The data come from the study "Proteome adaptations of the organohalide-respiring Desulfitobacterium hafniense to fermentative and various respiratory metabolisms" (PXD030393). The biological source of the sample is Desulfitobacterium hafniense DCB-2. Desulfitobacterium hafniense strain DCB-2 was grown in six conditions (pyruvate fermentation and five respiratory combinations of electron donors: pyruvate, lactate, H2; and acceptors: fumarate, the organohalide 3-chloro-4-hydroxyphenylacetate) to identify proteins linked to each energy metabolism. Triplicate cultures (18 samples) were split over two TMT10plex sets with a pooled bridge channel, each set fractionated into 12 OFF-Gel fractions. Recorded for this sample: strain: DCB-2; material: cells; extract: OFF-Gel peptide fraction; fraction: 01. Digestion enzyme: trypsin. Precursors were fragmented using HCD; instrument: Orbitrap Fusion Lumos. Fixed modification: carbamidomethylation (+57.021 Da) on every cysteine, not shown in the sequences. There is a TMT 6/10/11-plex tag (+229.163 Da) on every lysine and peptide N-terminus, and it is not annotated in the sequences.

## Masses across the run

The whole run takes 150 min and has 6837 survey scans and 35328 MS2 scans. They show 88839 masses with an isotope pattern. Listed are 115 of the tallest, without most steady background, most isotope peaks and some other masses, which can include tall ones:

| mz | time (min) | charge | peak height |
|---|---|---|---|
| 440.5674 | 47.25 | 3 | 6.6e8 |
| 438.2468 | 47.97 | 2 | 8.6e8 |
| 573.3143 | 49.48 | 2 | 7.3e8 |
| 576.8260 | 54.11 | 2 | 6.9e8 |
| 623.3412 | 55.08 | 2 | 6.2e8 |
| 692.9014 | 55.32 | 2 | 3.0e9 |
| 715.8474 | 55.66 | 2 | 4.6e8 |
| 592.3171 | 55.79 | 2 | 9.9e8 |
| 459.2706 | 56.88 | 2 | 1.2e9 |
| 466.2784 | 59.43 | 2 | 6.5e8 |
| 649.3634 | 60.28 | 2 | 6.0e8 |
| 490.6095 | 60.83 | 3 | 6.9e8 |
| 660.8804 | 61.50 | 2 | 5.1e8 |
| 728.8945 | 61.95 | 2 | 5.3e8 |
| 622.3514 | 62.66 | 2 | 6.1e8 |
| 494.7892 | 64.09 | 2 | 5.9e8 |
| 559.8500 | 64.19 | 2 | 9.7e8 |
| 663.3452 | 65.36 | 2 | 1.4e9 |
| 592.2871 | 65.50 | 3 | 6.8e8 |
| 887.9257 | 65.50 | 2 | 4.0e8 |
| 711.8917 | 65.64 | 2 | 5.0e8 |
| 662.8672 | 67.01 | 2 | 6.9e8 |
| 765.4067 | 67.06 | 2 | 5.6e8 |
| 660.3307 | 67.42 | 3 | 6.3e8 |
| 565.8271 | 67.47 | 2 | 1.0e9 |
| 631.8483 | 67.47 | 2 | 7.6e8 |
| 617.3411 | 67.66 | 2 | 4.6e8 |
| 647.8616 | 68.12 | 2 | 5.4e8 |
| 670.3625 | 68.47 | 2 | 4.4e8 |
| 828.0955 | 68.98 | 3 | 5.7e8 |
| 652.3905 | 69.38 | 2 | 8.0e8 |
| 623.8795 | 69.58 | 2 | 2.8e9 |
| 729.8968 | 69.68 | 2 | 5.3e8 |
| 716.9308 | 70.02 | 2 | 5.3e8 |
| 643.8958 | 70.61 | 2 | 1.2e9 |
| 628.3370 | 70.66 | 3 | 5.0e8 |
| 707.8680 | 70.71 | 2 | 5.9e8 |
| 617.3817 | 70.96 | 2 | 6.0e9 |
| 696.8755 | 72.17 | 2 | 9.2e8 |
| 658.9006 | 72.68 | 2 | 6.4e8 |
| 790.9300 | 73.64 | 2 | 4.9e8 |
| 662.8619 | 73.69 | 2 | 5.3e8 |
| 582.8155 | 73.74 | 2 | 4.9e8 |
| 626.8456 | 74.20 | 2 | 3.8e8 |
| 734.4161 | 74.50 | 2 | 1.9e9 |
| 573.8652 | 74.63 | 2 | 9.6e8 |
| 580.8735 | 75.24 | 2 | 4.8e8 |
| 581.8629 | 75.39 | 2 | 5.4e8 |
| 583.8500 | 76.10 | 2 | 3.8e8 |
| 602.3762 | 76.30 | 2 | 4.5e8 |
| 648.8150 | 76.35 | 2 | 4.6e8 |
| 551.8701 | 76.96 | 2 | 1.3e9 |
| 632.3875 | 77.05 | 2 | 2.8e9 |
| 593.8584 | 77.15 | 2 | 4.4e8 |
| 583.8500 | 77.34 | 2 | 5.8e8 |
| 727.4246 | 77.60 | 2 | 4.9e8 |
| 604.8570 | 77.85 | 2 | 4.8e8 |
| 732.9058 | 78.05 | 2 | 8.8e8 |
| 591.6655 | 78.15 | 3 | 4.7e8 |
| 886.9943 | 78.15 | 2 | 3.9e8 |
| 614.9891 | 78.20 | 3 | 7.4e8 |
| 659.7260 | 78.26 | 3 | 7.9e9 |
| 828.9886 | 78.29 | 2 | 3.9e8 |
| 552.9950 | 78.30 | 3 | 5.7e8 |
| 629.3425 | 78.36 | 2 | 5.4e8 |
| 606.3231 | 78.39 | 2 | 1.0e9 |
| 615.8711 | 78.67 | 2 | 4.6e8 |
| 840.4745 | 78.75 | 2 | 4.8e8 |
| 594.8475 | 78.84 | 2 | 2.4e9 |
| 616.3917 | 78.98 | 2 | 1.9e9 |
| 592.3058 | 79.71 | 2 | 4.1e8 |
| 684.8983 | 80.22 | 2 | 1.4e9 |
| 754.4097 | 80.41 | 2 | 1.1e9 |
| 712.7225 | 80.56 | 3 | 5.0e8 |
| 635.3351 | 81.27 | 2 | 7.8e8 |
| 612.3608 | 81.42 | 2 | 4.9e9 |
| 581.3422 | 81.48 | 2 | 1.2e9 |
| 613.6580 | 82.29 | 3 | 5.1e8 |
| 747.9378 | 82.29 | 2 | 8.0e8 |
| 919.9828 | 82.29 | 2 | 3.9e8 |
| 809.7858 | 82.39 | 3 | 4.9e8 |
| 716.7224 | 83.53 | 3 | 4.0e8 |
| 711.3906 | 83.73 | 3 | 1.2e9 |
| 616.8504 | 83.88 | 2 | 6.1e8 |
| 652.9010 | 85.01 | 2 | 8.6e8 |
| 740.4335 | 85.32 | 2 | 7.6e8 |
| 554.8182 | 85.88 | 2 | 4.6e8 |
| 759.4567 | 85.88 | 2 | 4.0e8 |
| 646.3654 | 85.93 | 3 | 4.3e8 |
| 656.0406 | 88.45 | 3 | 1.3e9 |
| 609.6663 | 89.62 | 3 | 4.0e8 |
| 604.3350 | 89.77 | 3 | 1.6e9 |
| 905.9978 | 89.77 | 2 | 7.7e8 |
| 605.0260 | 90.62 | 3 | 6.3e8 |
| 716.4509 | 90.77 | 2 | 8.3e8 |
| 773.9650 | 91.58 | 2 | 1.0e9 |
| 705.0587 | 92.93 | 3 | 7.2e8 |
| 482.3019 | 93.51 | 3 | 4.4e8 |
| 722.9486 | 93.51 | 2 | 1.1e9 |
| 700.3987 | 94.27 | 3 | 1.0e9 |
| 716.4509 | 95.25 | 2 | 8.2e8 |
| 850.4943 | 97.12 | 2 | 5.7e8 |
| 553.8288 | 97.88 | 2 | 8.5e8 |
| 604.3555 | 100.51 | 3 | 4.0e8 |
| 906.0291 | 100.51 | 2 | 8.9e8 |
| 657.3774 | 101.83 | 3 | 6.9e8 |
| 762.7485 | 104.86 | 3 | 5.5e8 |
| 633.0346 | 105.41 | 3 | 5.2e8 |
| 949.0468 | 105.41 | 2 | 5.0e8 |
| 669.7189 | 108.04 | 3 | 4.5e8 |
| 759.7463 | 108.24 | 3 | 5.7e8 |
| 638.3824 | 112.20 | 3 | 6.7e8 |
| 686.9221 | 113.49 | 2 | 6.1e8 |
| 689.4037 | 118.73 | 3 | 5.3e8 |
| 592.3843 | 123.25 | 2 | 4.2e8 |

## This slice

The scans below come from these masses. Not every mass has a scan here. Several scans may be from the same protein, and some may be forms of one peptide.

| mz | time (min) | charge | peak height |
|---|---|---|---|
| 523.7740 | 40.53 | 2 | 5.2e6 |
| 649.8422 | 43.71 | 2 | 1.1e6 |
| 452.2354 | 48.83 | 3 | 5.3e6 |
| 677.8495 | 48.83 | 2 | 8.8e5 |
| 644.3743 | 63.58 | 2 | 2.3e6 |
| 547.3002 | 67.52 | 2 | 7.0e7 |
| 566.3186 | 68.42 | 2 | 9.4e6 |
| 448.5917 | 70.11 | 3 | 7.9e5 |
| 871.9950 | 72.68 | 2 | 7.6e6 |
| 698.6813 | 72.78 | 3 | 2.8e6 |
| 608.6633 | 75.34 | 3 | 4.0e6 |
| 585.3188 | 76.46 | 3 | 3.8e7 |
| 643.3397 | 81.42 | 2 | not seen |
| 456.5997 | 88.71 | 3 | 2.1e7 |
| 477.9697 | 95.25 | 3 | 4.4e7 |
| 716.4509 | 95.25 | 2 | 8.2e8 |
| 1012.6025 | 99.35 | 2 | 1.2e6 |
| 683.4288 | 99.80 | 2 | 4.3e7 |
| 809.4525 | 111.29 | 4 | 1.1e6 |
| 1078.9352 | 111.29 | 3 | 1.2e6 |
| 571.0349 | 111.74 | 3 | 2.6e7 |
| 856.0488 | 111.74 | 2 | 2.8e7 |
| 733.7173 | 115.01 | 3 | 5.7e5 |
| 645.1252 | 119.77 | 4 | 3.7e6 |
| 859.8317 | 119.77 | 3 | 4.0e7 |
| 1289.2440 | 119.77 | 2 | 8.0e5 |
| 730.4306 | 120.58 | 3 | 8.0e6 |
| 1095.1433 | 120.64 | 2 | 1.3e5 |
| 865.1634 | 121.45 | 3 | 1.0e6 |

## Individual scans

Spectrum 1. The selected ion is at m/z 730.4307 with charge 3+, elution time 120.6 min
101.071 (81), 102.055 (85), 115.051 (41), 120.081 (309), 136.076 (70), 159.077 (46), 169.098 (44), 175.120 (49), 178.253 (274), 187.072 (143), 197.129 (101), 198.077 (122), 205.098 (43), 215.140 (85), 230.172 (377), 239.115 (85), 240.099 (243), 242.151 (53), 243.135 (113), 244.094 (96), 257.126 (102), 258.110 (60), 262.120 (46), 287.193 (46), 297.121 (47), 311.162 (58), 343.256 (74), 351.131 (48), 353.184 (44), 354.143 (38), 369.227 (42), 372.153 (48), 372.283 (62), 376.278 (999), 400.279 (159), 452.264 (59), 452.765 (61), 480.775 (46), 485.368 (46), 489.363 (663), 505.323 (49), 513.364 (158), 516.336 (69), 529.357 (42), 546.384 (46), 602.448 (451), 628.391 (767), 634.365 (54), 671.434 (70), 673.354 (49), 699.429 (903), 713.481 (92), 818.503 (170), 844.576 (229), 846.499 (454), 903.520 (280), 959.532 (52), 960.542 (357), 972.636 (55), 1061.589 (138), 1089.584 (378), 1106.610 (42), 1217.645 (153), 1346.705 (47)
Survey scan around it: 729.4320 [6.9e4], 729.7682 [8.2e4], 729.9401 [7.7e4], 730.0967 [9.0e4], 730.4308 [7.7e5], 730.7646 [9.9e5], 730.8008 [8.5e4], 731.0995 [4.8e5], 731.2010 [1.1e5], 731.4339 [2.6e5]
Ions assigned: y1 +K at 376.278, y2 +L at 489.363, y3 +L at 602.448, y5 +LE at 844.576, y6 +Q at 972.636, b1 +G at 287.193, b2 +L at 400.279, b3 +L at 513.364, b4 +D at 628.391, b5 +A at 699.429, b6 +F at 846.499, b7 +G at 903.520, b8 +G at 960.542, b9 +E at 1089.584, b10 +Q at 1217.645, y4-H2O at 713.481, a2 at 372.283, a3 at 485.368, a5 at 671.434, a6 at 818.503, a9 at 1061.589, GG internal at 115.051, DA-CO internal at 159.077, DA internal at 187.072, FG internal at 205.098, LE-CO internal at 215.140, EQ-H2O internal at 240.099, QL internal at 242.151, LE internal at 243.135, GGE internal at 244.094, QQ internal at 257.126, EQ internal at 258.110, FGG internal at 262.120, GGEQ internal at 372.153, Q immonium at 101.071, E immonium at 102.055, F immonium at 120.081, intact tag at 230.172
Top candidate: GLLDAFGGEQQLELLK, probability 99%

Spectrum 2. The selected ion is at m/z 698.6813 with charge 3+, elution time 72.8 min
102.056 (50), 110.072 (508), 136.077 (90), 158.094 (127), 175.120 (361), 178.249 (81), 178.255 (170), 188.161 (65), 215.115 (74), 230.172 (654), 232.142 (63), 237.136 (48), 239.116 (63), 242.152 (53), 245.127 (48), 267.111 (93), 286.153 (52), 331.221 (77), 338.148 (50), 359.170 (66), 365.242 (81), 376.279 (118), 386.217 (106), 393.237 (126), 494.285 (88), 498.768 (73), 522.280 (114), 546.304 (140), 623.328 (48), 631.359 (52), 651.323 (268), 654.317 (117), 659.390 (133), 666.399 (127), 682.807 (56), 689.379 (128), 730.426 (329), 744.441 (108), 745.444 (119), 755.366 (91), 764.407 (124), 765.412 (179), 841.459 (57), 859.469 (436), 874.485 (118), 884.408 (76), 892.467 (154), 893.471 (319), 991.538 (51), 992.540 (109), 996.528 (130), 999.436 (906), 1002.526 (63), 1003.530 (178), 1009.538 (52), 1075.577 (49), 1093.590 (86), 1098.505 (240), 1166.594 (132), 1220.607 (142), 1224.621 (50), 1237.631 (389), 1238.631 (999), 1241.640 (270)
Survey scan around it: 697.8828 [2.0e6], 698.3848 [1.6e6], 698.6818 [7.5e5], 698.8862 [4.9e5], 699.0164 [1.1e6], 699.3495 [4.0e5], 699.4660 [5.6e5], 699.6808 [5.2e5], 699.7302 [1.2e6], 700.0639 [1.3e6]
Ions assigned: y1 +R at 175.120, y5 at 546.304, y6 +L at 659.390, y7 +A at 730.426, y8 +E at 859.469, y9 +H at 996.528, y9++ at 498.768, b1 +T at 331.221, b2 +Y at 494.285, b3 +C at 654.317, b4 +T at 755.366, b5 +E at 884.408, b6 +D at 999.436, b7 +V at 1098.505, b9++ +HE at 682.807, y1-NH3 at 158.094, y2-NH3 at 245.127, y3-NH3 at 359.170, y8-H2O at 841.459, ALG internal at 242.152, HEA internal at 338.148, E immonium at 102.056, H immonium at 110.072, Y immonium at 136.077, intact tag at 230.172
Top candidate: TYCTEDVHEALGINSR, probability 99%
Probable co-eluting peptide: YEELQVTAGR (2+), giving y2 at 232.142, b2 at 522.280, y6 at 631.359, b3 at 651.323, y7 at 744.441, b4 at 764.407, b5 at 892.467, b6 at 991.538, y9 at 1002.526

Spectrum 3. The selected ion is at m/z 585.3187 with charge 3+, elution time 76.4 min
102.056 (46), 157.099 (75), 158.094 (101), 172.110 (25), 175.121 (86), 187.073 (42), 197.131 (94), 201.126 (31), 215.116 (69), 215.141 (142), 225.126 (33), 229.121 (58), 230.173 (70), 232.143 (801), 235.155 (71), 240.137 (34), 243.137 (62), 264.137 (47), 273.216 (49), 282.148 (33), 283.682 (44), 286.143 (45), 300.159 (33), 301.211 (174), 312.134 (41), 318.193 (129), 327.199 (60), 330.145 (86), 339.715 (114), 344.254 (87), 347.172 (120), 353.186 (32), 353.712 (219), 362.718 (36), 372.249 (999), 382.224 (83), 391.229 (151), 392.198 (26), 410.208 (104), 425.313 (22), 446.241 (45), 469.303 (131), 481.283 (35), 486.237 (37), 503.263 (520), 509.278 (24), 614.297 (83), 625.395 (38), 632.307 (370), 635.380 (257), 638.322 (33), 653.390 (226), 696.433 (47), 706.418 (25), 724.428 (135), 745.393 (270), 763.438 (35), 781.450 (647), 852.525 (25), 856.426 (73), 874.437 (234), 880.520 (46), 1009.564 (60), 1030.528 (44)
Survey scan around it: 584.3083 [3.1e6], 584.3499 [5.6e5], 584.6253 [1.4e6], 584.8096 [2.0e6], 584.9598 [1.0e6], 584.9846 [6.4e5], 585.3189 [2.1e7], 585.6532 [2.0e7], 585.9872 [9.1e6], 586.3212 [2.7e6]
Ions assigned: none
Top candidate: unassigned

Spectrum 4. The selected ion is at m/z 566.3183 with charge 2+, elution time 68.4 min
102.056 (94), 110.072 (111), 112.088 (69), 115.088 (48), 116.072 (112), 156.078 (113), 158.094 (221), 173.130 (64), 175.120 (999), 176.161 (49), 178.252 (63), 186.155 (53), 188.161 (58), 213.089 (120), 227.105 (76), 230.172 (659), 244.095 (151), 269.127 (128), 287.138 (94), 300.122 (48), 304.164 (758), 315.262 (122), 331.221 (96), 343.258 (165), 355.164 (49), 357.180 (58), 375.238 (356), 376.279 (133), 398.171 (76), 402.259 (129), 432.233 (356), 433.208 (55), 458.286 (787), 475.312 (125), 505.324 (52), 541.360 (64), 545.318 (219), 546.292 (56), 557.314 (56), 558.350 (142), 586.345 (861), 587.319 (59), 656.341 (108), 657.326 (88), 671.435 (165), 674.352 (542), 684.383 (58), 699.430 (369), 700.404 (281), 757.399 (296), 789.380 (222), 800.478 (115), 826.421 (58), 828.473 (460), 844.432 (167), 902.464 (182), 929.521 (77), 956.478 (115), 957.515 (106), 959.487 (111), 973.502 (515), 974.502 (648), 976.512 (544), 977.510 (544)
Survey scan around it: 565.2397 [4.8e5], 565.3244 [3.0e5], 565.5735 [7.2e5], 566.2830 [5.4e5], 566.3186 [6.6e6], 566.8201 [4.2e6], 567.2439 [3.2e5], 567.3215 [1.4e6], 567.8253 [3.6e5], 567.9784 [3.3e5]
Ions assigned: y1 +R at 175.120, y2 +E at 304.164, y3 +E at 433.208, y4 +I at 546.292, y5 +Q at 674.352, y6 +D at 789.380, b1 +L at 343.258, b2 +D at 458.286, b3 +Q at 586.345, b4 +I at 699.430, b5 +E at 828.473, b6 +E at 957.515, y1-NH3 at 158.094, y2-NH3 at 287.138, y5-H2O at 656.341, y5-NH3 at 657.326, a1 at 315.262, a3 at 558.350, a4 at 671.435, a5 at 800.478, a6 at 929.521, parent-H2O++ at 557.314, DQ internal at 244.095, DQI internal at 357.180, E immonium at 102.056, R-NH3 immonium at 112.088, intact tag at 230.172
Top candidate: LDQIEER, probability 99%

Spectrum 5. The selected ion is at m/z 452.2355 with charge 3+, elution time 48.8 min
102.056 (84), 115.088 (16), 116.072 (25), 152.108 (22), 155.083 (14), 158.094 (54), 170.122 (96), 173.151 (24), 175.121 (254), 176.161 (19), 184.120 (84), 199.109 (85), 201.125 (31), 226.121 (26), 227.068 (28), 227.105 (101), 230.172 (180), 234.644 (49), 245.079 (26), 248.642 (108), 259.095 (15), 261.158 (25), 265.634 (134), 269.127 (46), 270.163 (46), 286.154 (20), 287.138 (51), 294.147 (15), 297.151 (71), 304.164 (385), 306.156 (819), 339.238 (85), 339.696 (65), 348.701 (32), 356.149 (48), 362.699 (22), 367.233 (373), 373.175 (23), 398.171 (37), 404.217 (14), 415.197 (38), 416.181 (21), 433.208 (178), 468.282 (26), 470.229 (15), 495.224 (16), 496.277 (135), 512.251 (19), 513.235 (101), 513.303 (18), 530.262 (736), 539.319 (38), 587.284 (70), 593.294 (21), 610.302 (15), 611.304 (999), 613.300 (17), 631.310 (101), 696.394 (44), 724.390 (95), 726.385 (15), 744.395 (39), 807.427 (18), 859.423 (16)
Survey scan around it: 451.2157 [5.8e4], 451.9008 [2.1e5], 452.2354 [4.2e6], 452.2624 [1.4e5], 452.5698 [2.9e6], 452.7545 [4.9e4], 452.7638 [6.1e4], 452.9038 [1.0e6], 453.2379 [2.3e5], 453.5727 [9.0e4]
Ions assigned: y1 +R at 175.121, y2 +E at 304.164, y3 +E at 433.208, y4 +P at 530.262, y4++ at 265.634, y5 +T at 631.310, y6 +L at 744.395, y7 +D at 859.423, b1 +H at 367.233, b1++ at 184.120, b2 +E at 496.277, b2++ at 248.642, b3 +D at 611.304, b3++ at 306.156, b4 +L at 724.390, b4++ at 362.699, y1-NH3 at 158.094, y2-H2O at 286.154, y2-NH3 at 287.138, y3-H2O at 415.197, y3-NH3 at 416.181, y4-H2O at 512.251, y4-NH3 at 513.235, y5-H2O at 613.300, y6-H2O at 726.385, b3-H2O at 593.294, b3-H2O++ at 297.151, b5-H2O at 807.427, b5-H2O++ at 404.217, a1 at 339.238, a2 at 468.282, a4 at 696.394, TP internal at 199.109, ED-H2O internal at 227.068, PE internal at 227.105, ED internal at 245.079, EE internal at 259.095, PEE internal at 356.149, E immonium at 102.056, intact tag at 230.172
Top candidate: HEDLTPEER, probability 99%

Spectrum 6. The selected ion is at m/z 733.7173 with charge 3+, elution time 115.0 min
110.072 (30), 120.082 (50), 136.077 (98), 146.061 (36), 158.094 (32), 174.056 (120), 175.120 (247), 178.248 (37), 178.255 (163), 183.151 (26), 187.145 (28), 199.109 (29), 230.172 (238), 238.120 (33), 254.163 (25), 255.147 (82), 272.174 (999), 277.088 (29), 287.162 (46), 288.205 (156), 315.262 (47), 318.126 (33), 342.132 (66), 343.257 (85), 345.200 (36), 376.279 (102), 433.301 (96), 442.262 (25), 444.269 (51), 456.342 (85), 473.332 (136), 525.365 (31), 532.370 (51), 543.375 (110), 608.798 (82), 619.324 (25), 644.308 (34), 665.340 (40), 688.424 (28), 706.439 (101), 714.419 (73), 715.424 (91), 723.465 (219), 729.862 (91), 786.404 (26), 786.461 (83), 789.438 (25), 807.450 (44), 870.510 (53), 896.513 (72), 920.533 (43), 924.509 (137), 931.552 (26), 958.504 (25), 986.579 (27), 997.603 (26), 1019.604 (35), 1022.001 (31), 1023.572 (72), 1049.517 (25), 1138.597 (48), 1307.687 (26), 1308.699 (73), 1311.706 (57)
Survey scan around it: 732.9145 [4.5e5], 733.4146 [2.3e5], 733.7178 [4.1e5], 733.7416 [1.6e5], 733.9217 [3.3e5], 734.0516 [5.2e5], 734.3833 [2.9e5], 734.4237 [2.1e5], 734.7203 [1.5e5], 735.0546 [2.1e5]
Ions assigned: y1 +R at 175.120, y2 +P at 272.174, y6 at 714.419, y8 +GV at 870.510, b1 +I at 343.257, b2 +L at 456.342, b3 +S at 543.375, b4 +Y at 706.439, b5 +W[+31.9898] at 924.509, y1-NH3 at 158.094, y2-H2O at 254.163, y2-NH3 at 255.147, b3-H2O at 525.365, b4-H2O at 688.424, a1 at 315.262, a5 at 896.513, M[+15.9949]E internal at 277.088, Y immonium at 136.077, intact tag at 230.172
Top candidate: ILSYW[+31.9898]M[+15.9949]EEGVTIIDPR, probability 90%

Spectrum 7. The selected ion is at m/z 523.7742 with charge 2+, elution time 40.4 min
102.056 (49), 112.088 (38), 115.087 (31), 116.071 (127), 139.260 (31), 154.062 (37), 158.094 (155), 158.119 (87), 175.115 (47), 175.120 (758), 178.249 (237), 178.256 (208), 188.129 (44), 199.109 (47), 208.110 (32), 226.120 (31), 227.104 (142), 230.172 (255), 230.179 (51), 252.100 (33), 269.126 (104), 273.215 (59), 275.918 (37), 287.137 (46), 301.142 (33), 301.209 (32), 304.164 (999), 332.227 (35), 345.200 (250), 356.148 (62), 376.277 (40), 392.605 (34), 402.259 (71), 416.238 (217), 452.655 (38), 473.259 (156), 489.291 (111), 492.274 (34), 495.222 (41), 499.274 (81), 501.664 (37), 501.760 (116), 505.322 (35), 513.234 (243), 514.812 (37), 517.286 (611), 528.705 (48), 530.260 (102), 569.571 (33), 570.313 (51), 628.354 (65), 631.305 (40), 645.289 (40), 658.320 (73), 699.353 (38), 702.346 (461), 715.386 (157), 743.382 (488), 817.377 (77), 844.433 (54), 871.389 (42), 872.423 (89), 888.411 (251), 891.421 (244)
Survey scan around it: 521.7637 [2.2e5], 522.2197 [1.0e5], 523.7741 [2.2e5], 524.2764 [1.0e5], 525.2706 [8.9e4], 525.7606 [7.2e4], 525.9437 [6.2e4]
Ions assigned: y1 +R at 175.120, y2 +E at 304.164, y4 +PE at 530.260, y5 +T at 631.305, y6 +A at 702.346, b1 +D at 345.200, b2 +A at 416.238, b3 +T at 517.286, b5 +PE at 743.382, b6 +E at 872.423, y1-NH3 at 158.094, y2-NH3 at 287.137, y4-NH3 at 513.234, b3-H2O at 499.274, a3 at 489.291, a5 at 715.386, a6 at 844.433, TP internal at 199.109, PE internal at 227.104, PEE internal at 356.148, E immonium at 102.056, R-NH3 immonium at 112.088, intact tag at 230.172
Top candidate: DATPEER, probability 90%

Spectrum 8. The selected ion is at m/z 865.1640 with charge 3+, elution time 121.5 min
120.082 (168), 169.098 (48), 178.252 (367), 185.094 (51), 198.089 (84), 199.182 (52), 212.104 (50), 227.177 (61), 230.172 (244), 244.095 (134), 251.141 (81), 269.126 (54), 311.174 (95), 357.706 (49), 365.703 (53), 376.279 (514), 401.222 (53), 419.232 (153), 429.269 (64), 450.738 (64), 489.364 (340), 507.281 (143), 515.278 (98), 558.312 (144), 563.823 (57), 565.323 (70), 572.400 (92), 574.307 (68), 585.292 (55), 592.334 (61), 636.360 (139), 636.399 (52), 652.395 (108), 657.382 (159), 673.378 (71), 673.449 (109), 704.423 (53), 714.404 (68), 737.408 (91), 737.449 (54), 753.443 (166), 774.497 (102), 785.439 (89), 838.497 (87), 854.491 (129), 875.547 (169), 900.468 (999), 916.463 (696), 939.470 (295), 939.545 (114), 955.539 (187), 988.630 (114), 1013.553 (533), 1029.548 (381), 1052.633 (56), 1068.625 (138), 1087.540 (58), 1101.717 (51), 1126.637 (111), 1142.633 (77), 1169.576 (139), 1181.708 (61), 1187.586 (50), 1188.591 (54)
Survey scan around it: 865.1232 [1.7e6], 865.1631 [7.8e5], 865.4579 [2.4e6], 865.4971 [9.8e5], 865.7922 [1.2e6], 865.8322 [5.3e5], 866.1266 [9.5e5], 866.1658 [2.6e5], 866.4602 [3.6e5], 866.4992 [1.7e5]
Ions assigned: y1 +K at 376.279, y2 +I at 489.364, y3 +M[+31.9898] at 652.395, y4 +T at 753.443, y5 +T at 854.491, y6 +T at 955.539, y7 +L at 1068.625, y8 +L at 1181.708, b2 +AQ at 429.269, b3 +E at 558.312, b4 +V at 657.382, b5 +G at 714.404, b6 +A at 785.439, b7 +D at 900.468, b8 +I at 1013.553, b9 +I at 1126.637, y5-NH3++ at 419.232, y14-H2O++ at 838.497, II-CO internal at 199.182, II internal at 227.177, GAD internal at 244.095, intact tag at 230.172
Top candidate: AQEVGADIIGASALLTTTM[+31.9898]IK, probability 90%

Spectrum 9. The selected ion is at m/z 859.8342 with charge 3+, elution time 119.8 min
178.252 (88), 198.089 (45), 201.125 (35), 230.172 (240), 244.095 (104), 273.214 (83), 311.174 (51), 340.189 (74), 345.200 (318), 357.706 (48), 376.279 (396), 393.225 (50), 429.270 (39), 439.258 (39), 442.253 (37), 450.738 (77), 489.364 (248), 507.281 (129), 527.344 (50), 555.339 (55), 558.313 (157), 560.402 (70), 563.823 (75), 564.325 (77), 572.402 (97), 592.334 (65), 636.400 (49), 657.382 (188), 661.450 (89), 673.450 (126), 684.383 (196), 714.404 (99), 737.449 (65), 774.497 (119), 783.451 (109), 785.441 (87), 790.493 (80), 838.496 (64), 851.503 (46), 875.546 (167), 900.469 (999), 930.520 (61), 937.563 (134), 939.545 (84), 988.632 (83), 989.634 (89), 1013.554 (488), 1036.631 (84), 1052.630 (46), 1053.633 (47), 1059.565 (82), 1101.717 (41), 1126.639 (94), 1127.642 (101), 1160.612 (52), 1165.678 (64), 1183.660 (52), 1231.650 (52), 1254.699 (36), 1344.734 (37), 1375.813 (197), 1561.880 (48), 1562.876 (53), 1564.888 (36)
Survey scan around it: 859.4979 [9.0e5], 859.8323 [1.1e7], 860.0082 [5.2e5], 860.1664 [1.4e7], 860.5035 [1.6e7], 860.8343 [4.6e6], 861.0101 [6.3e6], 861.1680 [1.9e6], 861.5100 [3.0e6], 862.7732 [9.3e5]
Relative to scan 8, the neutral mass is about 15.99 Da lighter. Recurring here: scan 8's b4, b5, b6, b7, b8, b9, y1 and y2. Moved by the same mass: scan 8's y3 to 636.400, y4 to 737.449, y5 to 838.496, y6 to 939.545, y7 to 1052.630.
Ions assigned: y1 +K at 376.279, y2 +I at 489.364, y3 +M[+15.9949] at 636.400, y4 +T at 737.449, y5 +T at 838.496, y6 +T at 939.545, y7 +L at 1052.630, b2 +AQ at 429.270, b3 +E at 558.313, b4 +V at 657.382, b5 +G at 714.404, b6 +A at 785.441, b7 +D at 900.469, b8 +I at 1013.554, b9 +I at 1126.639, b10 +G at 1183.660, b11 +A at 1254.699, y3-CH4SO at 572.402, y4-CH4SO at 673.450, y5-CH4SO at 774.497, y6-CH4SO at 875.546, y7-CH4SO at 988.632, y8-CH4SO at 1101.717, a1 at 273.214, GAD internal at 244.095, intact tag at 230.172, y7-CH4SO M+1 at 989.634, y7 M+1 at 1053.633, b9 M+1 at 1127.642
Top candidate: AQEVGADIIGASALLTTTM[+15.9949]IK, probability 99%
Probable co-eluting peptide: DPIEVFETALK (2+), giving b2 at 442.253, b3 at 555.339, y3 at 560.402, y4 at 661.450, b4 at 684.383, b5 at 783.451, y5 at 790.493, b6 at 930.520, y6 at 937.563, y7 at 1036.631, b7 at 1059.565, b8 at 1160.612, y8 at 1165.678, b9 at 1231.650, b10 at 1344.734, y10 at 1375.813

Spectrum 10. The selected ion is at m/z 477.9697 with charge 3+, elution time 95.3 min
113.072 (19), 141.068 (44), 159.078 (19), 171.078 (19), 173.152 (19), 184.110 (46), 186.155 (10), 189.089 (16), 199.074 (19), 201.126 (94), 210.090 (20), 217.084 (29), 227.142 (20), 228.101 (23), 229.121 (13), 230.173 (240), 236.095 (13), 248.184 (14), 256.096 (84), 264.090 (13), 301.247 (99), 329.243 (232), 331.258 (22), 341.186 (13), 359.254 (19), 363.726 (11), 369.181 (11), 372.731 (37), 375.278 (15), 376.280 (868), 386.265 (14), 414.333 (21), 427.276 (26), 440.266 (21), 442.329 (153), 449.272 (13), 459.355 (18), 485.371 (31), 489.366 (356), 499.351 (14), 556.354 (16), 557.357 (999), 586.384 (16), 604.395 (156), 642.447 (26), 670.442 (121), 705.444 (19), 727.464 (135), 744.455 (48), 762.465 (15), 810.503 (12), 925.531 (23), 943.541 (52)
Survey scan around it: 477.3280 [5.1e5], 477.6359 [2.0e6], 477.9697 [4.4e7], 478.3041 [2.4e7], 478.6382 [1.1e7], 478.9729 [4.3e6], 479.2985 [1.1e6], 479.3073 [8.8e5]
Ions assigned: y1 +K at 376.280, y2 +I at 489.366, y3 +D at 604.395, y4 +T at 705.444, y5 +G at 762.465, b1 +V at 329.243, b2 +I at 442.329, b3 +D at 557.357, b4 +L at 670.442, b5 +G at 727.464, b7 +TD at 943.541, y1-NH3 at 359.254, y3-H2O at 586.384, y5-H2O at 744.455, y5-H2O++ at 372.731, b6-H2O at 810.503, b7-H2O at 925.531, a1 at 301.247, a2 at 414.333, a4 at 642.447, GT-H2O internal at 141.068, GT internal at 159.078, TD-CO internal at 189.089, TD-H2O internal at 199.074, ID-CO internal at 201.126, TD internal at 217.084, ID internal at 229.121, intact tag at 230.173
Top candidate: VIDLGTDIK, probability 99%

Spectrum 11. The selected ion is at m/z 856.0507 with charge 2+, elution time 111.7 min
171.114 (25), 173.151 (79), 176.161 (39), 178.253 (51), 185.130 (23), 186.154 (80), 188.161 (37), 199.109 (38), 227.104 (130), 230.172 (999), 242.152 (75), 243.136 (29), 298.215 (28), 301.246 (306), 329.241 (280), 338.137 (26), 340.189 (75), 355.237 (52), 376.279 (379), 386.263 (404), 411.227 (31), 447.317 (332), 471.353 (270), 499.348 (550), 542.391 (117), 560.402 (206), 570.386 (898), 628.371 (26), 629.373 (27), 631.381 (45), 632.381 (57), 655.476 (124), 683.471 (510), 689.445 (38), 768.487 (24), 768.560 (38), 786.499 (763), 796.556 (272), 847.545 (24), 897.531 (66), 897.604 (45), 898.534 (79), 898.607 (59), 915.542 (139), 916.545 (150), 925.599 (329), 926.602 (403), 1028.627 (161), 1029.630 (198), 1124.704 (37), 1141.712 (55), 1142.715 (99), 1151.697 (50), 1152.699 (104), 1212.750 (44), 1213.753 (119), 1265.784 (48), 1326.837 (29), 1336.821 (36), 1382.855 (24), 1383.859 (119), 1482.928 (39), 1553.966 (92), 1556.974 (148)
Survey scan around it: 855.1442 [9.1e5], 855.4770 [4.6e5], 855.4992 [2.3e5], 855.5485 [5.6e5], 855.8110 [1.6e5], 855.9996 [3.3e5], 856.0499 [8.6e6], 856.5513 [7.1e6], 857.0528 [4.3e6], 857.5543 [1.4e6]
Ions assigned: y1 +K at 376.279, y2 +A at 447.317, y3 +I at 560.402, y4 +E at 689.445, y5 +P at 786.499, y6 +E at 915.542, y7 +L at 1028.627, y8 +I at 1141.712, y9 +A at 1212.750, y11 +GL at 1382.855, b1 +V at 329.241, b2 +G at 386.263, b3 +L at 499.348, b4 +A at 570.386, b5 +I at 683.471, b6 +L at 796.556, b7 +E at 925.599, b9 +PE at 1151.697, y3-H2O at 542.391, y5-H2O at 768.487, y6-H2O at 897.531, a1 at 301.246, a3 at 471.353, a5 at 655.476, a6 at 768.560, a7 at 897.604, GL internal at 171.114, LA internal at 185.130, EP-CO internal at 199.109, EP internal at 227.104, GLA internal at 242.152, LE internal at 243.136, LAI internal at 298.215, LEP internal at 340.189, GLAI internal at 355.237, PEIA internal at 411.227, intact tag at 230.172, y6 M+1 at 916.545, y7 M+1 at 1029.630
Top candidate: VGLAILEPEIAK, probability 99%

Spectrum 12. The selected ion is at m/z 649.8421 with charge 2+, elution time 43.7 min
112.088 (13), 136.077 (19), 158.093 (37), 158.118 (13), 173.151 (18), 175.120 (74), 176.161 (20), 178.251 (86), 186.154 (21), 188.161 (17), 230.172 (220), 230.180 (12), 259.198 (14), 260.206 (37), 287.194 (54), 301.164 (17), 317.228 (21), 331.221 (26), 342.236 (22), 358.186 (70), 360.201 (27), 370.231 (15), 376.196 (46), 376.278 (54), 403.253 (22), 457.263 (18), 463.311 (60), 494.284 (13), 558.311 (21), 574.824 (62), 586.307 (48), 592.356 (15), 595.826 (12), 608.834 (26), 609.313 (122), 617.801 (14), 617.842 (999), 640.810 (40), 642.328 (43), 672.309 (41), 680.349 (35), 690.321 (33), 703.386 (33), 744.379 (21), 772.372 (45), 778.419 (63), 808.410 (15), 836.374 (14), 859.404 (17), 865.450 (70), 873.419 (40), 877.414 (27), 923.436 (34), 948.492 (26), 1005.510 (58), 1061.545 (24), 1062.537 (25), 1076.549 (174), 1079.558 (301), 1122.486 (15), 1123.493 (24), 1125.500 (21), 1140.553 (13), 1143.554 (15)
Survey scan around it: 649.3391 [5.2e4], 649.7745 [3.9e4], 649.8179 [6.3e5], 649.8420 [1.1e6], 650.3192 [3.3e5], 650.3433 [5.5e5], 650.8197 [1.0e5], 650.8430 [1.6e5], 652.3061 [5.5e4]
Ions assigned: y1 +K at 376.278, y2 +S at 463.311, y3 +E at 592.356, y5 +EG at 778.419, y6 +S at 865.450, b1 +G at 287.194, b6 at 836.374, y7-CH4SO at 948.492, b2-CH4SO at 370.231, b3-CH4SO at 457.263, b4-CH4SO at 586.307, b6-CH4SO at 772.372, b7-CH4SO at 859.404, a1 at 259.198, parent-CH4SO++ at 617.842, intact tag at 230.172
Top candidate: GM[+15.9949]SEGESK, probability 90%

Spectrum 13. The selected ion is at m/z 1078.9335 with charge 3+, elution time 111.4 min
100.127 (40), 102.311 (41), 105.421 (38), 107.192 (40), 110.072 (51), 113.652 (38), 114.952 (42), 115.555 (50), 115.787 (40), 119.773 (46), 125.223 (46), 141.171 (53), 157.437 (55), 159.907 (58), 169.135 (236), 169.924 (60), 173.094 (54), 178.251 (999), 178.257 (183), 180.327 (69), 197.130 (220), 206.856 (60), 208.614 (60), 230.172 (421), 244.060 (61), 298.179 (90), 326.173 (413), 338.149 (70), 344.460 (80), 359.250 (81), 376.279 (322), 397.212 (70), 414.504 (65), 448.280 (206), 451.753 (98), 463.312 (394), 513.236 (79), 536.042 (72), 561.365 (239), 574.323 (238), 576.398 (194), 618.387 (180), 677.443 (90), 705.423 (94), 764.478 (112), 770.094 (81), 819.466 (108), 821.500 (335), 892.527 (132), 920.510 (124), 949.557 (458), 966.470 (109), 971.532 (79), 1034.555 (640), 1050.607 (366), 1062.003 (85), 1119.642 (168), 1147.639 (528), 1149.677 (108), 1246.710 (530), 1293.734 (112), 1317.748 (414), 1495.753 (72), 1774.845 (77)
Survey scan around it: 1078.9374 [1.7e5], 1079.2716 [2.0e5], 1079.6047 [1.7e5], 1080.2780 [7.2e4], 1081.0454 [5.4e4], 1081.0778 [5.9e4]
Ions assigned: y1 +K at 376.279, y2 +S at 463.312, y3 +I at 576.398, y4 +T at 677.443, y5 +S at 764.478, y6 +G at 821.500, y8 +GA at 949.557, y9 +T at 1050.607, y10 +V at 1149.677, y12 +GS at 1293.734, b2 +AF at 448.280, b3 +L at 561.365, b4 +G at 618.387, b5 +S at 705.423, b6 +N at 819.466, b7 +T at 920.510, b8 +N at 1034.555, b9 +L at 1147.639, b10 +V at 1246.710, b11 +A at 1317.748, y1-NH3 at 359.250, a9 at 1119.642, PV-CO internal at 169.135, PV internal at 197.130, PVE internal at 326.173, APVE internal at 397.212, intact tag at 230.172
Top candidate: AFLGSNTNLVAPVEIGEGSVTGAGSTISK, probability 99%

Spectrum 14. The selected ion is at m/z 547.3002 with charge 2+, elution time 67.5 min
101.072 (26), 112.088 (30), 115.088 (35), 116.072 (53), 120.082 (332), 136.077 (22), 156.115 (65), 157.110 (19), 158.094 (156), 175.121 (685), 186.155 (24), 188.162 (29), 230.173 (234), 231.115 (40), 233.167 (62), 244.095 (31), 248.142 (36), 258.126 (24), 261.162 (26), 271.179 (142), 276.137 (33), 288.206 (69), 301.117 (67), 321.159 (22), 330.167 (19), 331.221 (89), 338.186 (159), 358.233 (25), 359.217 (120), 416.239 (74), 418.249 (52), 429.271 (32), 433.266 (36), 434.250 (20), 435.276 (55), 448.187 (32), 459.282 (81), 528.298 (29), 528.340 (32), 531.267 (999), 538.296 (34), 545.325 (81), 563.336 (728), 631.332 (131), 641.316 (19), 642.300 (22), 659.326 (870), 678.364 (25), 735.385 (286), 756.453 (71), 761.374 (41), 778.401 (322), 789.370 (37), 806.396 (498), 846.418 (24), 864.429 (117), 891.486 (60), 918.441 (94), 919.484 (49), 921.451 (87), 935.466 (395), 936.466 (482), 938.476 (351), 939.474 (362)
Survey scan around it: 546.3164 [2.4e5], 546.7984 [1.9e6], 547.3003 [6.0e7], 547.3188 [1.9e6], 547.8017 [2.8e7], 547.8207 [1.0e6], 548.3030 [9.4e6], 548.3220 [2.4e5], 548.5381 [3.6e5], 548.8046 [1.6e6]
Ions assigned: y1 +R at 175.121, y2 +L at 288.206, y3 +F at 435.276, y4 +Q at 563.336, y5 +D at 678.364, y6 +G at 735.385, b1 +E at 359.217, b2 +G at 416.239, b3 +D at 531.267, b4 +Q at 659.326, b5 +F at 806.396, b6 +L at 919.484, y1-H2O at 157.110, y1-NH3 at 158.094, y2-NH3 at 271.179, y3-NH3 at 418.249, y4-H2O at 545.325, b4-H2O at 641.316, b4-NH3 at 642.300, b5-NH3 at 789.370, a1 at 331.221, a4 at 631.332, a5 at 778.401, a6 at 891.486, parent-H2O++ at 538.296, FL-CO internal at 233.167, DQ internal at 244.095, QF-CO internal at 248.142, FL internal at 261.162, QF internal at 276.137, GDQ internal at 301.117, GDQF internal at 448.187, Q immonium at 101.072, R-NH3 immonium at 112.088, F immonium at 120.082, intact tag at 230.173
Top candidate: EGDQFLR, probability 99%

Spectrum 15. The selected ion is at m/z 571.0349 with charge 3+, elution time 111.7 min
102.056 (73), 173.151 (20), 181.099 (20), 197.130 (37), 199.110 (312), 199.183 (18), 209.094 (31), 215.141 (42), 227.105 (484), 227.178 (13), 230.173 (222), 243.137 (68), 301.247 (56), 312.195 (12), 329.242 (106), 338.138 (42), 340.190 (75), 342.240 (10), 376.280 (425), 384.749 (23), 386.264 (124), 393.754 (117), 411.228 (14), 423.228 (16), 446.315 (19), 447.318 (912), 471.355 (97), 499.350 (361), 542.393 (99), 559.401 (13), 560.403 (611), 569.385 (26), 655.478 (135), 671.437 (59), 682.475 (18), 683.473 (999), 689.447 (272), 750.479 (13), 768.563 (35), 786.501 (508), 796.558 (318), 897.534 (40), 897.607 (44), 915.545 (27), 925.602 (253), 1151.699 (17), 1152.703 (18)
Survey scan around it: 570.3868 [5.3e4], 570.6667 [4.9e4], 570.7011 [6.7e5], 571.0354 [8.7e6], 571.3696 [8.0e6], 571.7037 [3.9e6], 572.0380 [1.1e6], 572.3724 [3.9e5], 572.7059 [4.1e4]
The same neutral mass as scan 11, at another charge and at about the same time. Recurring here: that scan's b7, b9, y1, y2, y3, y4, y5 and y6.
Ions assigned: y1 +K at 376.280, y2 +A at 447.318, y3 +I at 560.403, y4 +E at 689.447, y5 +P at 786.501, y5++ at 393.754, y6 +E at 915.545, b1 +V at 329.242, b2 +G at 386.264, b3 +L at 499.350, b5 +AI at 683.473, b6 +L at 796.558, b7 +E at 925.602, b9 +PE at 1151.699, y3-H2O at 542.393, y4-H2O at 671.437, y5-H2O++ at 384.749, y6-H2O at 897.534, a1 at 301.247, a3 at 471.355, a5 at 655.478, a6 at 768.563, a7 at 897.607, EP-CO internal at 199.110, IL-CO internal at 199.183, EP-H2O internal at 209.094, LE-CO internal at 215.141, EP internal at 227.105, IL internal at 227.178, LE internal at 243.137, LEP internal at 340.190, PEIA internal at 411.228, E immonium at 102.056, intact tag at 230.173, b9 M+1 at 1152.703
Top candidate: VGLAILEPEIAK, probability 99%

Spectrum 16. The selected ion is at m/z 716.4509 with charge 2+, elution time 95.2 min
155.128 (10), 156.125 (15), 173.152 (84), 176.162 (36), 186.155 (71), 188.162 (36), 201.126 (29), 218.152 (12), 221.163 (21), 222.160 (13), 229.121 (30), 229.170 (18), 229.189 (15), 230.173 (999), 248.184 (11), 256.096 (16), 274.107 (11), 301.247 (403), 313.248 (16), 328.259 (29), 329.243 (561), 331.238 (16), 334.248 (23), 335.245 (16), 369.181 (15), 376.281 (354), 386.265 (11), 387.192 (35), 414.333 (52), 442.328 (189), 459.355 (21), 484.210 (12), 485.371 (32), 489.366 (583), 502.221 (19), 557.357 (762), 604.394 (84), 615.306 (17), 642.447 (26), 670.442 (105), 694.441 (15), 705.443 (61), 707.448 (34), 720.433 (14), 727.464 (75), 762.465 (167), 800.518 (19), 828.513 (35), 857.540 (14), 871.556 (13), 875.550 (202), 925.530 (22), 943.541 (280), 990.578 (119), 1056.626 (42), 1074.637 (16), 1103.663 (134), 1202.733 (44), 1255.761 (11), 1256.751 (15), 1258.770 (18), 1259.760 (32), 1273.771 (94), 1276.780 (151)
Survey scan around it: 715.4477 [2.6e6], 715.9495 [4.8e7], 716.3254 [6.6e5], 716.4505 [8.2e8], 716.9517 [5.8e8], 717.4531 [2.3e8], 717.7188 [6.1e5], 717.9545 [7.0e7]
Same neutral mass as scan 10, in a different charge state and at about the same time. Recurring here: scan 10's b4, b5, b7, y1, y2, y3, y4 and y5.
Ions assigned: y1 +K at 376.281, y2 +I at 489.366, y3 +D at 604.394, y4 +T at 705.443, y5 +G at 762.465, y6 +L at 875.550, y7 +D at 990.578, y8 +I at 1103.663, b1 +V at 329.243, b2 +I at 442.328, b3 +D at 557.357, b4 +L at 670.442, b5 +G at 727.464, b6 +T at 828.513, b7 +D at 943.541, b8 +I at 1056.626, y6-H2O at 857.540, b7-H2O at 925.530, a1 at 301.247, a2 at 414.333, a4 at 642.447, a6 at 800.518, parent-H2O++ at 707.448, ID-CO internal at 201.126, ID internal at 229.121, GTD-H2O internal at 256.096, GTD internal at 274.107, DLGT internal at 387.192, intact tag at 230.173
Top candidate: VIDLGTDIK, probability 99%

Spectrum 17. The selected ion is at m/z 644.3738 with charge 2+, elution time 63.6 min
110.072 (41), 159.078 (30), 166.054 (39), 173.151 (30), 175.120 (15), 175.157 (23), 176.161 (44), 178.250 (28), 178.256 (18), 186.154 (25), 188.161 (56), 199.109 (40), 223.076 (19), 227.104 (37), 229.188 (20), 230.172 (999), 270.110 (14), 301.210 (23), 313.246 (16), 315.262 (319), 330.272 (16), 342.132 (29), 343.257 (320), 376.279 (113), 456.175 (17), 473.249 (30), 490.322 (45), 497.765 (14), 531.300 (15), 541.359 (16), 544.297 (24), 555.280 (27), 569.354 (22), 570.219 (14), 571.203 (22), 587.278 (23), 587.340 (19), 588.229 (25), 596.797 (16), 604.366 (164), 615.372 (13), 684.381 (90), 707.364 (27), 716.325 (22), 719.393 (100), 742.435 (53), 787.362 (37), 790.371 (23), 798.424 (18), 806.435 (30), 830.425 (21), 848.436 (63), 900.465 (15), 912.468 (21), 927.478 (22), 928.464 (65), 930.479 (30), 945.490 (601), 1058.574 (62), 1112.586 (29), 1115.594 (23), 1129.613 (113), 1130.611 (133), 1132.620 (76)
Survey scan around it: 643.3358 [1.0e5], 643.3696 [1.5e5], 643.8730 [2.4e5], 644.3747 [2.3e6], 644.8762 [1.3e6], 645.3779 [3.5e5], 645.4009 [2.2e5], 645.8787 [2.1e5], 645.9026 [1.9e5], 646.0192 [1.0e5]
Ions assigned: y1 +K at 376.279, y2 +N at 490.322, y3 +N at 604.366, y4 +D at 719.393, y5 +E at 848.436, y6 +P at 945.490, y6++ at 473.249, b1 +L at 343.257, b3 +PE at 569.354, b4 +D at 684.381, b5 +N at 798.424, b6 +N at 912.468, y3-NH3 at 587.340, y5-H2O at 830.425, y6-H2O at 927.478, y6-NH3 at 928.464, a1 at 315.262, a3 at 541.359, PE-CO internal at 199.109, PE internal at 227.104, PED internal at 342.132, PEDN internal at 456.175, PEDNN internal at 570.219, intact tag at 230.172
Top candidate: LPEDNNK, probability 99%

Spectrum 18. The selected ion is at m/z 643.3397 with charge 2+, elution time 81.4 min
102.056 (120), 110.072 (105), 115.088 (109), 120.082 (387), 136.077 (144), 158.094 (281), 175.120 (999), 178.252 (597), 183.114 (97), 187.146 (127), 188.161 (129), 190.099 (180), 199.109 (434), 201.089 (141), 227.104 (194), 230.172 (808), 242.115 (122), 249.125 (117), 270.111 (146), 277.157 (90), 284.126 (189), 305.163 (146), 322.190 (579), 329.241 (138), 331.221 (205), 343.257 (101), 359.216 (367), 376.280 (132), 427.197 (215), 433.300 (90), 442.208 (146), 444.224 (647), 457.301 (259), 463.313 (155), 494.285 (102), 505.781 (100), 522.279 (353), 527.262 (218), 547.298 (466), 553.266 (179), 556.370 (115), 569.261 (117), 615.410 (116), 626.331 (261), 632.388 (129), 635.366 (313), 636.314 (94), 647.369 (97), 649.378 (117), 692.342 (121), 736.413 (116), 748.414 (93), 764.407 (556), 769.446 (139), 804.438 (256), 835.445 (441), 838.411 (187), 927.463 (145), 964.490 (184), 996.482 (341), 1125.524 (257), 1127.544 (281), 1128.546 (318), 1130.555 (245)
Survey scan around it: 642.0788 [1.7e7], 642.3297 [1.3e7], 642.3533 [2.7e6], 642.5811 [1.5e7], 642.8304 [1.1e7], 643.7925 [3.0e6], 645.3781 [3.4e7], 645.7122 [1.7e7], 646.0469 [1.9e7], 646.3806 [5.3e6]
Ions assigned: y1 +R at 175.120, y2 +F at 322.190, y7 at 927.463, b1 +E at 359.216, b2 +Y at 522.279, b3 +L at 635.366, b4 +E at 764.407, b5 +A at 835.445, b6 +E at 964.490, y1-NH3 at 158.094, y2-NH3 at 305.163, a1 at 331.221, a2 at 494.285, a4 at 736.413, E immonium at 102.056, F immonium at 120.082, Y immonium at 136.077, intact tag at 230.172
Top candidate: EYLEAEFR, probability 99%

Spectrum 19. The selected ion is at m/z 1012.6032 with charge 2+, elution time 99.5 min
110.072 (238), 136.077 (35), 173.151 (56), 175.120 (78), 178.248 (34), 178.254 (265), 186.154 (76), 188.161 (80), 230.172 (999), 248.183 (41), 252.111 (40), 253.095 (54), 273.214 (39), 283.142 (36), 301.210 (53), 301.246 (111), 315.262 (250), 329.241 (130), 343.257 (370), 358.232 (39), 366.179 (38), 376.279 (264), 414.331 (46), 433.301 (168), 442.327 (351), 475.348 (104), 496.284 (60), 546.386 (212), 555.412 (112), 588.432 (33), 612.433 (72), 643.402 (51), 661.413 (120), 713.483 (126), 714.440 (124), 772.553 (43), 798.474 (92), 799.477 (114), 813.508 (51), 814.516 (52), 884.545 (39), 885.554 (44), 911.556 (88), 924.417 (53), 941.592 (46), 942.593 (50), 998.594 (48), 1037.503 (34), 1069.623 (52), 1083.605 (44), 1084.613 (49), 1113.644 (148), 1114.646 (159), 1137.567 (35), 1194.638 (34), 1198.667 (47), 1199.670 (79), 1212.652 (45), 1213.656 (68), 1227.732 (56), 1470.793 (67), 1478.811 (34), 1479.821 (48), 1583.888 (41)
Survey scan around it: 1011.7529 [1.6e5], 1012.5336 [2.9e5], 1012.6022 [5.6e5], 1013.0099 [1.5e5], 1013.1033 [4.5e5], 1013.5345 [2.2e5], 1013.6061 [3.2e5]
Ions assigned: y1 +K at 376.279, y2 +G at 433.301, y3 +I at 546.386, y4 +D at 661.413, y5 +H at 798.474, y6 +I at 911.556, y8 +GD at 1083.605, y9 +E at 1212.652, b1 +I at 343.257, b2 +V at 442.327, b3 +L at 555.412, b4 +G at 612.433, b5 +T at 713.483, b7 +VE at 941.592, b9 +GD at 1113.644, b12 +IHD at 1478.811, y4-H2O at 643.402, y9-H2O at 1194.638, a1 at 315.262, a2 at 414.331, HD internal at 253.095, DIH internal at 366.179, H immonium at 110.072, intact tag at 230.172, b7 M+1 at 942.593, y8 M+1 at 1084.613, b9 M+1 at 1114.646, b12 M+1 at 1479.821
Top candidate: IVLGTVEGDIHDIGK, probability 95%

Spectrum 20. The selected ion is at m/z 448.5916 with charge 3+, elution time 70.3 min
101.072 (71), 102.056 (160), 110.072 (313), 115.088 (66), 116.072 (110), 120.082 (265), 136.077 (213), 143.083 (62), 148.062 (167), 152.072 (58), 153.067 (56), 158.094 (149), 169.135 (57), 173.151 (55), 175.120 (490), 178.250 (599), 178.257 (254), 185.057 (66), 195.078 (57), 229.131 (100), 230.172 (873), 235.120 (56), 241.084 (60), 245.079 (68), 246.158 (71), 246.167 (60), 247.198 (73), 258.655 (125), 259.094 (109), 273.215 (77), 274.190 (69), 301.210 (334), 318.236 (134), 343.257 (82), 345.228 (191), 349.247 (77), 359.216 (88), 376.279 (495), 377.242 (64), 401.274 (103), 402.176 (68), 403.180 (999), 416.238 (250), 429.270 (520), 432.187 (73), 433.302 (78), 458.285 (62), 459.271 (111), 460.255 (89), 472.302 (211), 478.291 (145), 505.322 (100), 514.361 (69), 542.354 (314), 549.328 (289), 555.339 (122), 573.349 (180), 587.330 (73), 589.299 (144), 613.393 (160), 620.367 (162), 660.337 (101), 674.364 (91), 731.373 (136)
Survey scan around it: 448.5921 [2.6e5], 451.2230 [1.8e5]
Ions assigned: y1 +R at 175.120, y2 +A at 246.158, y3 +V at 345.228, y4 +D at 460.255, y5 +E at 589.299, y6 +A at 660.337, y7 +A at 731.373, b1 +A at 301.210, b2 +Q at 429.270, b3 +L at 542.354, b4 +A at 613.393, y1-NH3 at 158.094, y2-NH3 at 229.131, a1 at 273.215, a2 at 401.274, a3 at 514.361, Q immonium at 101.072, E immonium at 102.056, intact tag at 230.172
Top candidate: AQLAAAEDVAR, probability 99%

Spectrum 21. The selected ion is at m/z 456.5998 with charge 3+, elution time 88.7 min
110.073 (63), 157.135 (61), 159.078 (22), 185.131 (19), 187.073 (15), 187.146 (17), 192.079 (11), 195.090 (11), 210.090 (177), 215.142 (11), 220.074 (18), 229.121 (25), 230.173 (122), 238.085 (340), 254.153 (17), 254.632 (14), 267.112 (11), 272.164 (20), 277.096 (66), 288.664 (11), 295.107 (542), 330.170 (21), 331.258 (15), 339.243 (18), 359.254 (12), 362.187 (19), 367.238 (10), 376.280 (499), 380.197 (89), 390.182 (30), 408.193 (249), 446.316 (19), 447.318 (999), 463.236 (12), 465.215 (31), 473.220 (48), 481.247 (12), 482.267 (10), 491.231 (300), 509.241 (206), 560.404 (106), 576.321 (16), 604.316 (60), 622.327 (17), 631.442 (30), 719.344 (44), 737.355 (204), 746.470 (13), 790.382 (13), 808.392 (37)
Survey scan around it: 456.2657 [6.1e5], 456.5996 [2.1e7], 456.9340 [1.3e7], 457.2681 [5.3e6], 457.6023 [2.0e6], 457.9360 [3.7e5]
Ions assigned: y1 +K at 376.280, y2 +A at 447.318, y3 +I at 560.404, b5 at 808.392, y1-NH3 at 359.254, b5-H2O at 790.382
Top candidate: LSACM[+15.9949]IAK, probability 65%; ISACM[+15.9949]IAK, probability 5%; none of these, probability 30%
Mass alone cannot separate the I and L versions.

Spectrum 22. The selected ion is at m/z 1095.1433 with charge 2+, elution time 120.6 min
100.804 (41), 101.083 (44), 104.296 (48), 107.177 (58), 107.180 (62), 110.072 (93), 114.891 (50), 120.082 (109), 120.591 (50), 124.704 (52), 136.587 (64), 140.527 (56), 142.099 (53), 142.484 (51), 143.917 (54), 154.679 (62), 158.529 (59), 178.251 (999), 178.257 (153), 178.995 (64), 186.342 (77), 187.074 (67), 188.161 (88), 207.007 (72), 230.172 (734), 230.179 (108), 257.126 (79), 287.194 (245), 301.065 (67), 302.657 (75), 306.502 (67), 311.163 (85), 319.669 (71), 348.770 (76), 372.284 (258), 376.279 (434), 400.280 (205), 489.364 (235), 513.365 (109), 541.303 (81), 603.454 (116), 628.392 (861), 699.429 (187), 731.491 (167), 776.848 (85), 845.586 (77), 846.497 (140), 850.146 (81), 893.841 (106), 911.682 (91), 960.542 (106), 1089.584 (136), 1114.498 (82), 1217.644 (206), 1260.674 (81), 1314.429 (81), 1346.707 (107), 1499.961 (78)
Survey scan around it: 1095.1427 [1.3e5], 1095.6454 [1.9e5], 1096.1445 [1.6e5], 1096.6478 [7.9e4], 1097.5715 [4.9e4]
The same neutral mass as scan 1, at another charge and at about the same time. The peaks in common include that scan's b4, b5, b6, b8, b9, b10, y1 and y2.
Ions assigned: y1 +K at 376.279, y2 +L at 489.364, y4 +EL at 731.491, b1 +G at 287.194, b2 +L at 400.280, b3 +L at 513.365, b4 +D at 628.392, b5 +A at 699.429, b6 +F at 846.497, b8 +GG at 960.542, b9 +E at 1089.584, b10 +Q at 1217.644, a2 at 372.284, DA internal at 187.074, QQ internal at 257.126, F immonium at 120.082, intact tag at 230.172
Top candidate: GLLDAFGGEQQLELLK, probability 99%

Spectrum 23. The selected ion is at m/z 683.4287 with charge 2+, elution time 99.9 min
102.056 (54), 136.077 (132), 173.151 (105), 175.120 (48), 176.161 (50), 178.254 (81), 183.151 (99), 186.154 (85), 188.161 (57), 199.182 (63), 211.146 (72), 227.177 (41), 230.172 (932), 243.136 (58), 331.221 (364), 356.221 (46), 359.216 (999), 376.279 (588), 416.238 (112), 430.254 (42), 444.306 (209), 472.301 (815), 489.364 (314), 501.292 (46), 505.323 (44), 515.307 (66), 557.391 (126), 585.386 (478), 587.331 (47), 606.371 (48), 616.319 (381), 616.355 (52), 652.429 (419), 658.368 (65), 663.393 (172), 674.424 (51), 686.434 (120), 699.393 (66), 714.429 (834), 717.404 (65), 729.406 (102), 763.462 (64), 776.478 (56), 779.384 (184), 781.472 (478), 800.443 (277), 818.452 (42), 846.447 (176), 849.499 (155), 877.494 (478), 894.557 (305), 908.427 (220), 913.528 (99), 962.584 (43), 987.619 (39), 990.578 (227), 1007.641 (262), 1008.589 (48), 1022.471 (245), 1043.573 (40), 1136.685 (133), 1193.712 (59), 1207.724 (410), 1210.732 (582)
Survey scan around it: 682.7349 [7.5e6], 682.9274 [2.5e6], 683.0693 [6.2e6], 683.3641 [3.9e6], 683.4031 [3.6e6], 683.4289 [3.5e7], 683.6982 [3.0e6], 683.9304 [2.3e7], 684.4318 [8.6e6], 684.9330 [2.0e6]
Ions assigned: y1 +K at 376.279, y2 +L at 489.364, y3 +Y at 652.429, y4 +E at 781.472, y5 +I at 894.557, y6 +L at 1007.641, b1 +E at 359.216, b2 +L at 472.301, b3 +I at 585.386, b4 +E at 714.429, b5 +Y at 877.494, b6 +L at 990.578, y4-H2O at 763.462, a1 at 331.221, a2 at 444.306, a3 at 557.391, a4 at 686.434, a5 at 849.499, a6 at 962.584, parent-H2O++ at 674.424, LI-CO internal at 199.182, LI internal at 227.177, IE internal at 243.136, LIE internal at 356.221, E immonium at 102.056, Y immonium at 136.077, intact tag at 230.172
Top candidate: ELIEYLK, probability 60%; EIIEYLK, probability 35%
Mass alone cannot separate the I and L versions.

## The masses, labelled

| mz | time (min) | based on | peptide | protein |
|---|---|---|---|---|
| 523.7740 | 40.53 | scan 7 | DATPEER | glmU |
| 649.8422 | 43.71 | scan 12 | GM[+15.9949]SEGESK | DSY3155 |
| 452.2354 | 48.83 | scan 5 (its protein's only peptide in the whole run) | HEDLTPEER | TIGR02678 family protein (B8FRF6) (rests on one peptide) |
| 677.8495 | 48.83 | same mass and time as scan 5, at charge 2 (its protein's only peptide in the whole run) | HEDLTPEER | TIGR02678 family protein (B8FRF6) (rests on one peptide) |
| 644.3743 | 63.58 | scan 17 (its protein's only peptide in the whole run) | LPEDNNK | Prokaryotic membrane lipoprotein lipid attachment site profile (B8FYC5) (rests on one peptide) |
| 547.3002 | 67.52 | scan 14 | EGDQFLR | glmU |
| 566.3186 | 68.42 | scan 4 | LDQIEER | DNA repair protein RecN (B8FQ40) |
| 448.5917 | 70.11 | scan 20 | AQLAAAEDVAR | glmU |
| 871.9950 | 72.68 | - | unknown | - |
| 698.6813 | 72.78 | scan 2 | TYCTEDVHEALGINSR | glmU |
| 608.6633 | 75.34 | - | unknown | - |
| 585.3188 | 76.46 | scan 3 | unknown | - |
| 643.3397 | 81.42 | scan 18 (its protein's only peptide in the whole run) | EYLEAEFR | DSY2926 (rests on one peptide) |
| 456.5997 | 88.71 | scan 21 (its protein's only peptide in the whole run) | LSACM[+15.9949]IAK (uncertain) | Glycosyl transferase family 2 (B8FTV3), if the peptide is right (rests on one peptide) |
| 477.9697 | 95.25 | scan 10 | VIDLGTDIK | DSY3155 |
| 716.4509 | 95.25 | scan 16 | VIDLGTDIK | DSY3155 |
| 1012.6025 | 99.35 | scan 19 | IVLGTVEGDIHDIGK | DSY3155 |
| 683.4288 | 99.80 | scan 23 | ELIEYLK (I or L uncertain) | DSY3155 |
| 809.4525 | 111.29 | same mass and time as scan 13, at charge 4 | AFLGSNTNLVAPVEIGEGSVTGAGSTISK | glmU |
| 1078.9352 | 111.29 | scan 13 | AFLGSNTNLVAPVEIGEGSVTGAGSTISK | glmU |
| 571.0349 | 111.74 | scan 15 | VGLAILEPEIAK | DSY3155 |
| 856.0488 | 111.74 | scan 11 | VGLAILEPEIAK | DSY3155 |
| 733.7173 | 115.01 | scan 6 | ILSYW[+31.9898]M[+15.9949]EEGVTIIDPR | glmU |
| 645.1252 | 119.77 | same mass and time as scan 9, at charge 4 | AQEVGADIIGASALLTTTM[+15.9949]IK | DSY3155 |
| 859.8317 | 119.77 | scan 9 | AQEVGADIIGASALLTTTM[+15.9949]IK | DSY3155 |
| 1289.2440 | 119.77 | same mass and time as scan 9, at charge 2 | AQEVGADIIGASALLTTTM[+15.9949]IK | DSY3155 |
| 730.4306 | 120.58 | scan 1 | GLLDAFGGEQQLELLK | DNA repair protein RecN (B8FQ40) |
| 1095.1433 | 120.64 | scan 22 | GLLDAFGGEQQLELLK | DNA repair protein RecN (B8FQ40) |
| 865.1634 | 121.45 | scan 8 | AQEVGADIIGASALLTTTM[+31.9898]IK | DSY3155 |

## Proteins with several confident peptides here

- Scans 1, 4 and 22: 2 peptides of DNA repair protein RecN (Dhaf_3483, B8FQ40). These scans cover residues 144-159 and 301-307 of its 555 residues.
- Scans 2, 6, 7, 13, 14 and 20: 6 peptides of Bifunctional protein GlmU (glmU, B8FY55). These scans cover residues 144-150, 156-162, 213-239, 242-257 and 399-427 of its 453 residues.
- Scans 8, 9, 10, 11, 12, 15, 16, 19 and 23: 6 peptides of Corrinoid protein DSY3155 (DSY3155, Q24SP8). These scans cover residues 73-84, 86-93, 96-110, 124-132, 140-160 and 163-169 of its 216 residues.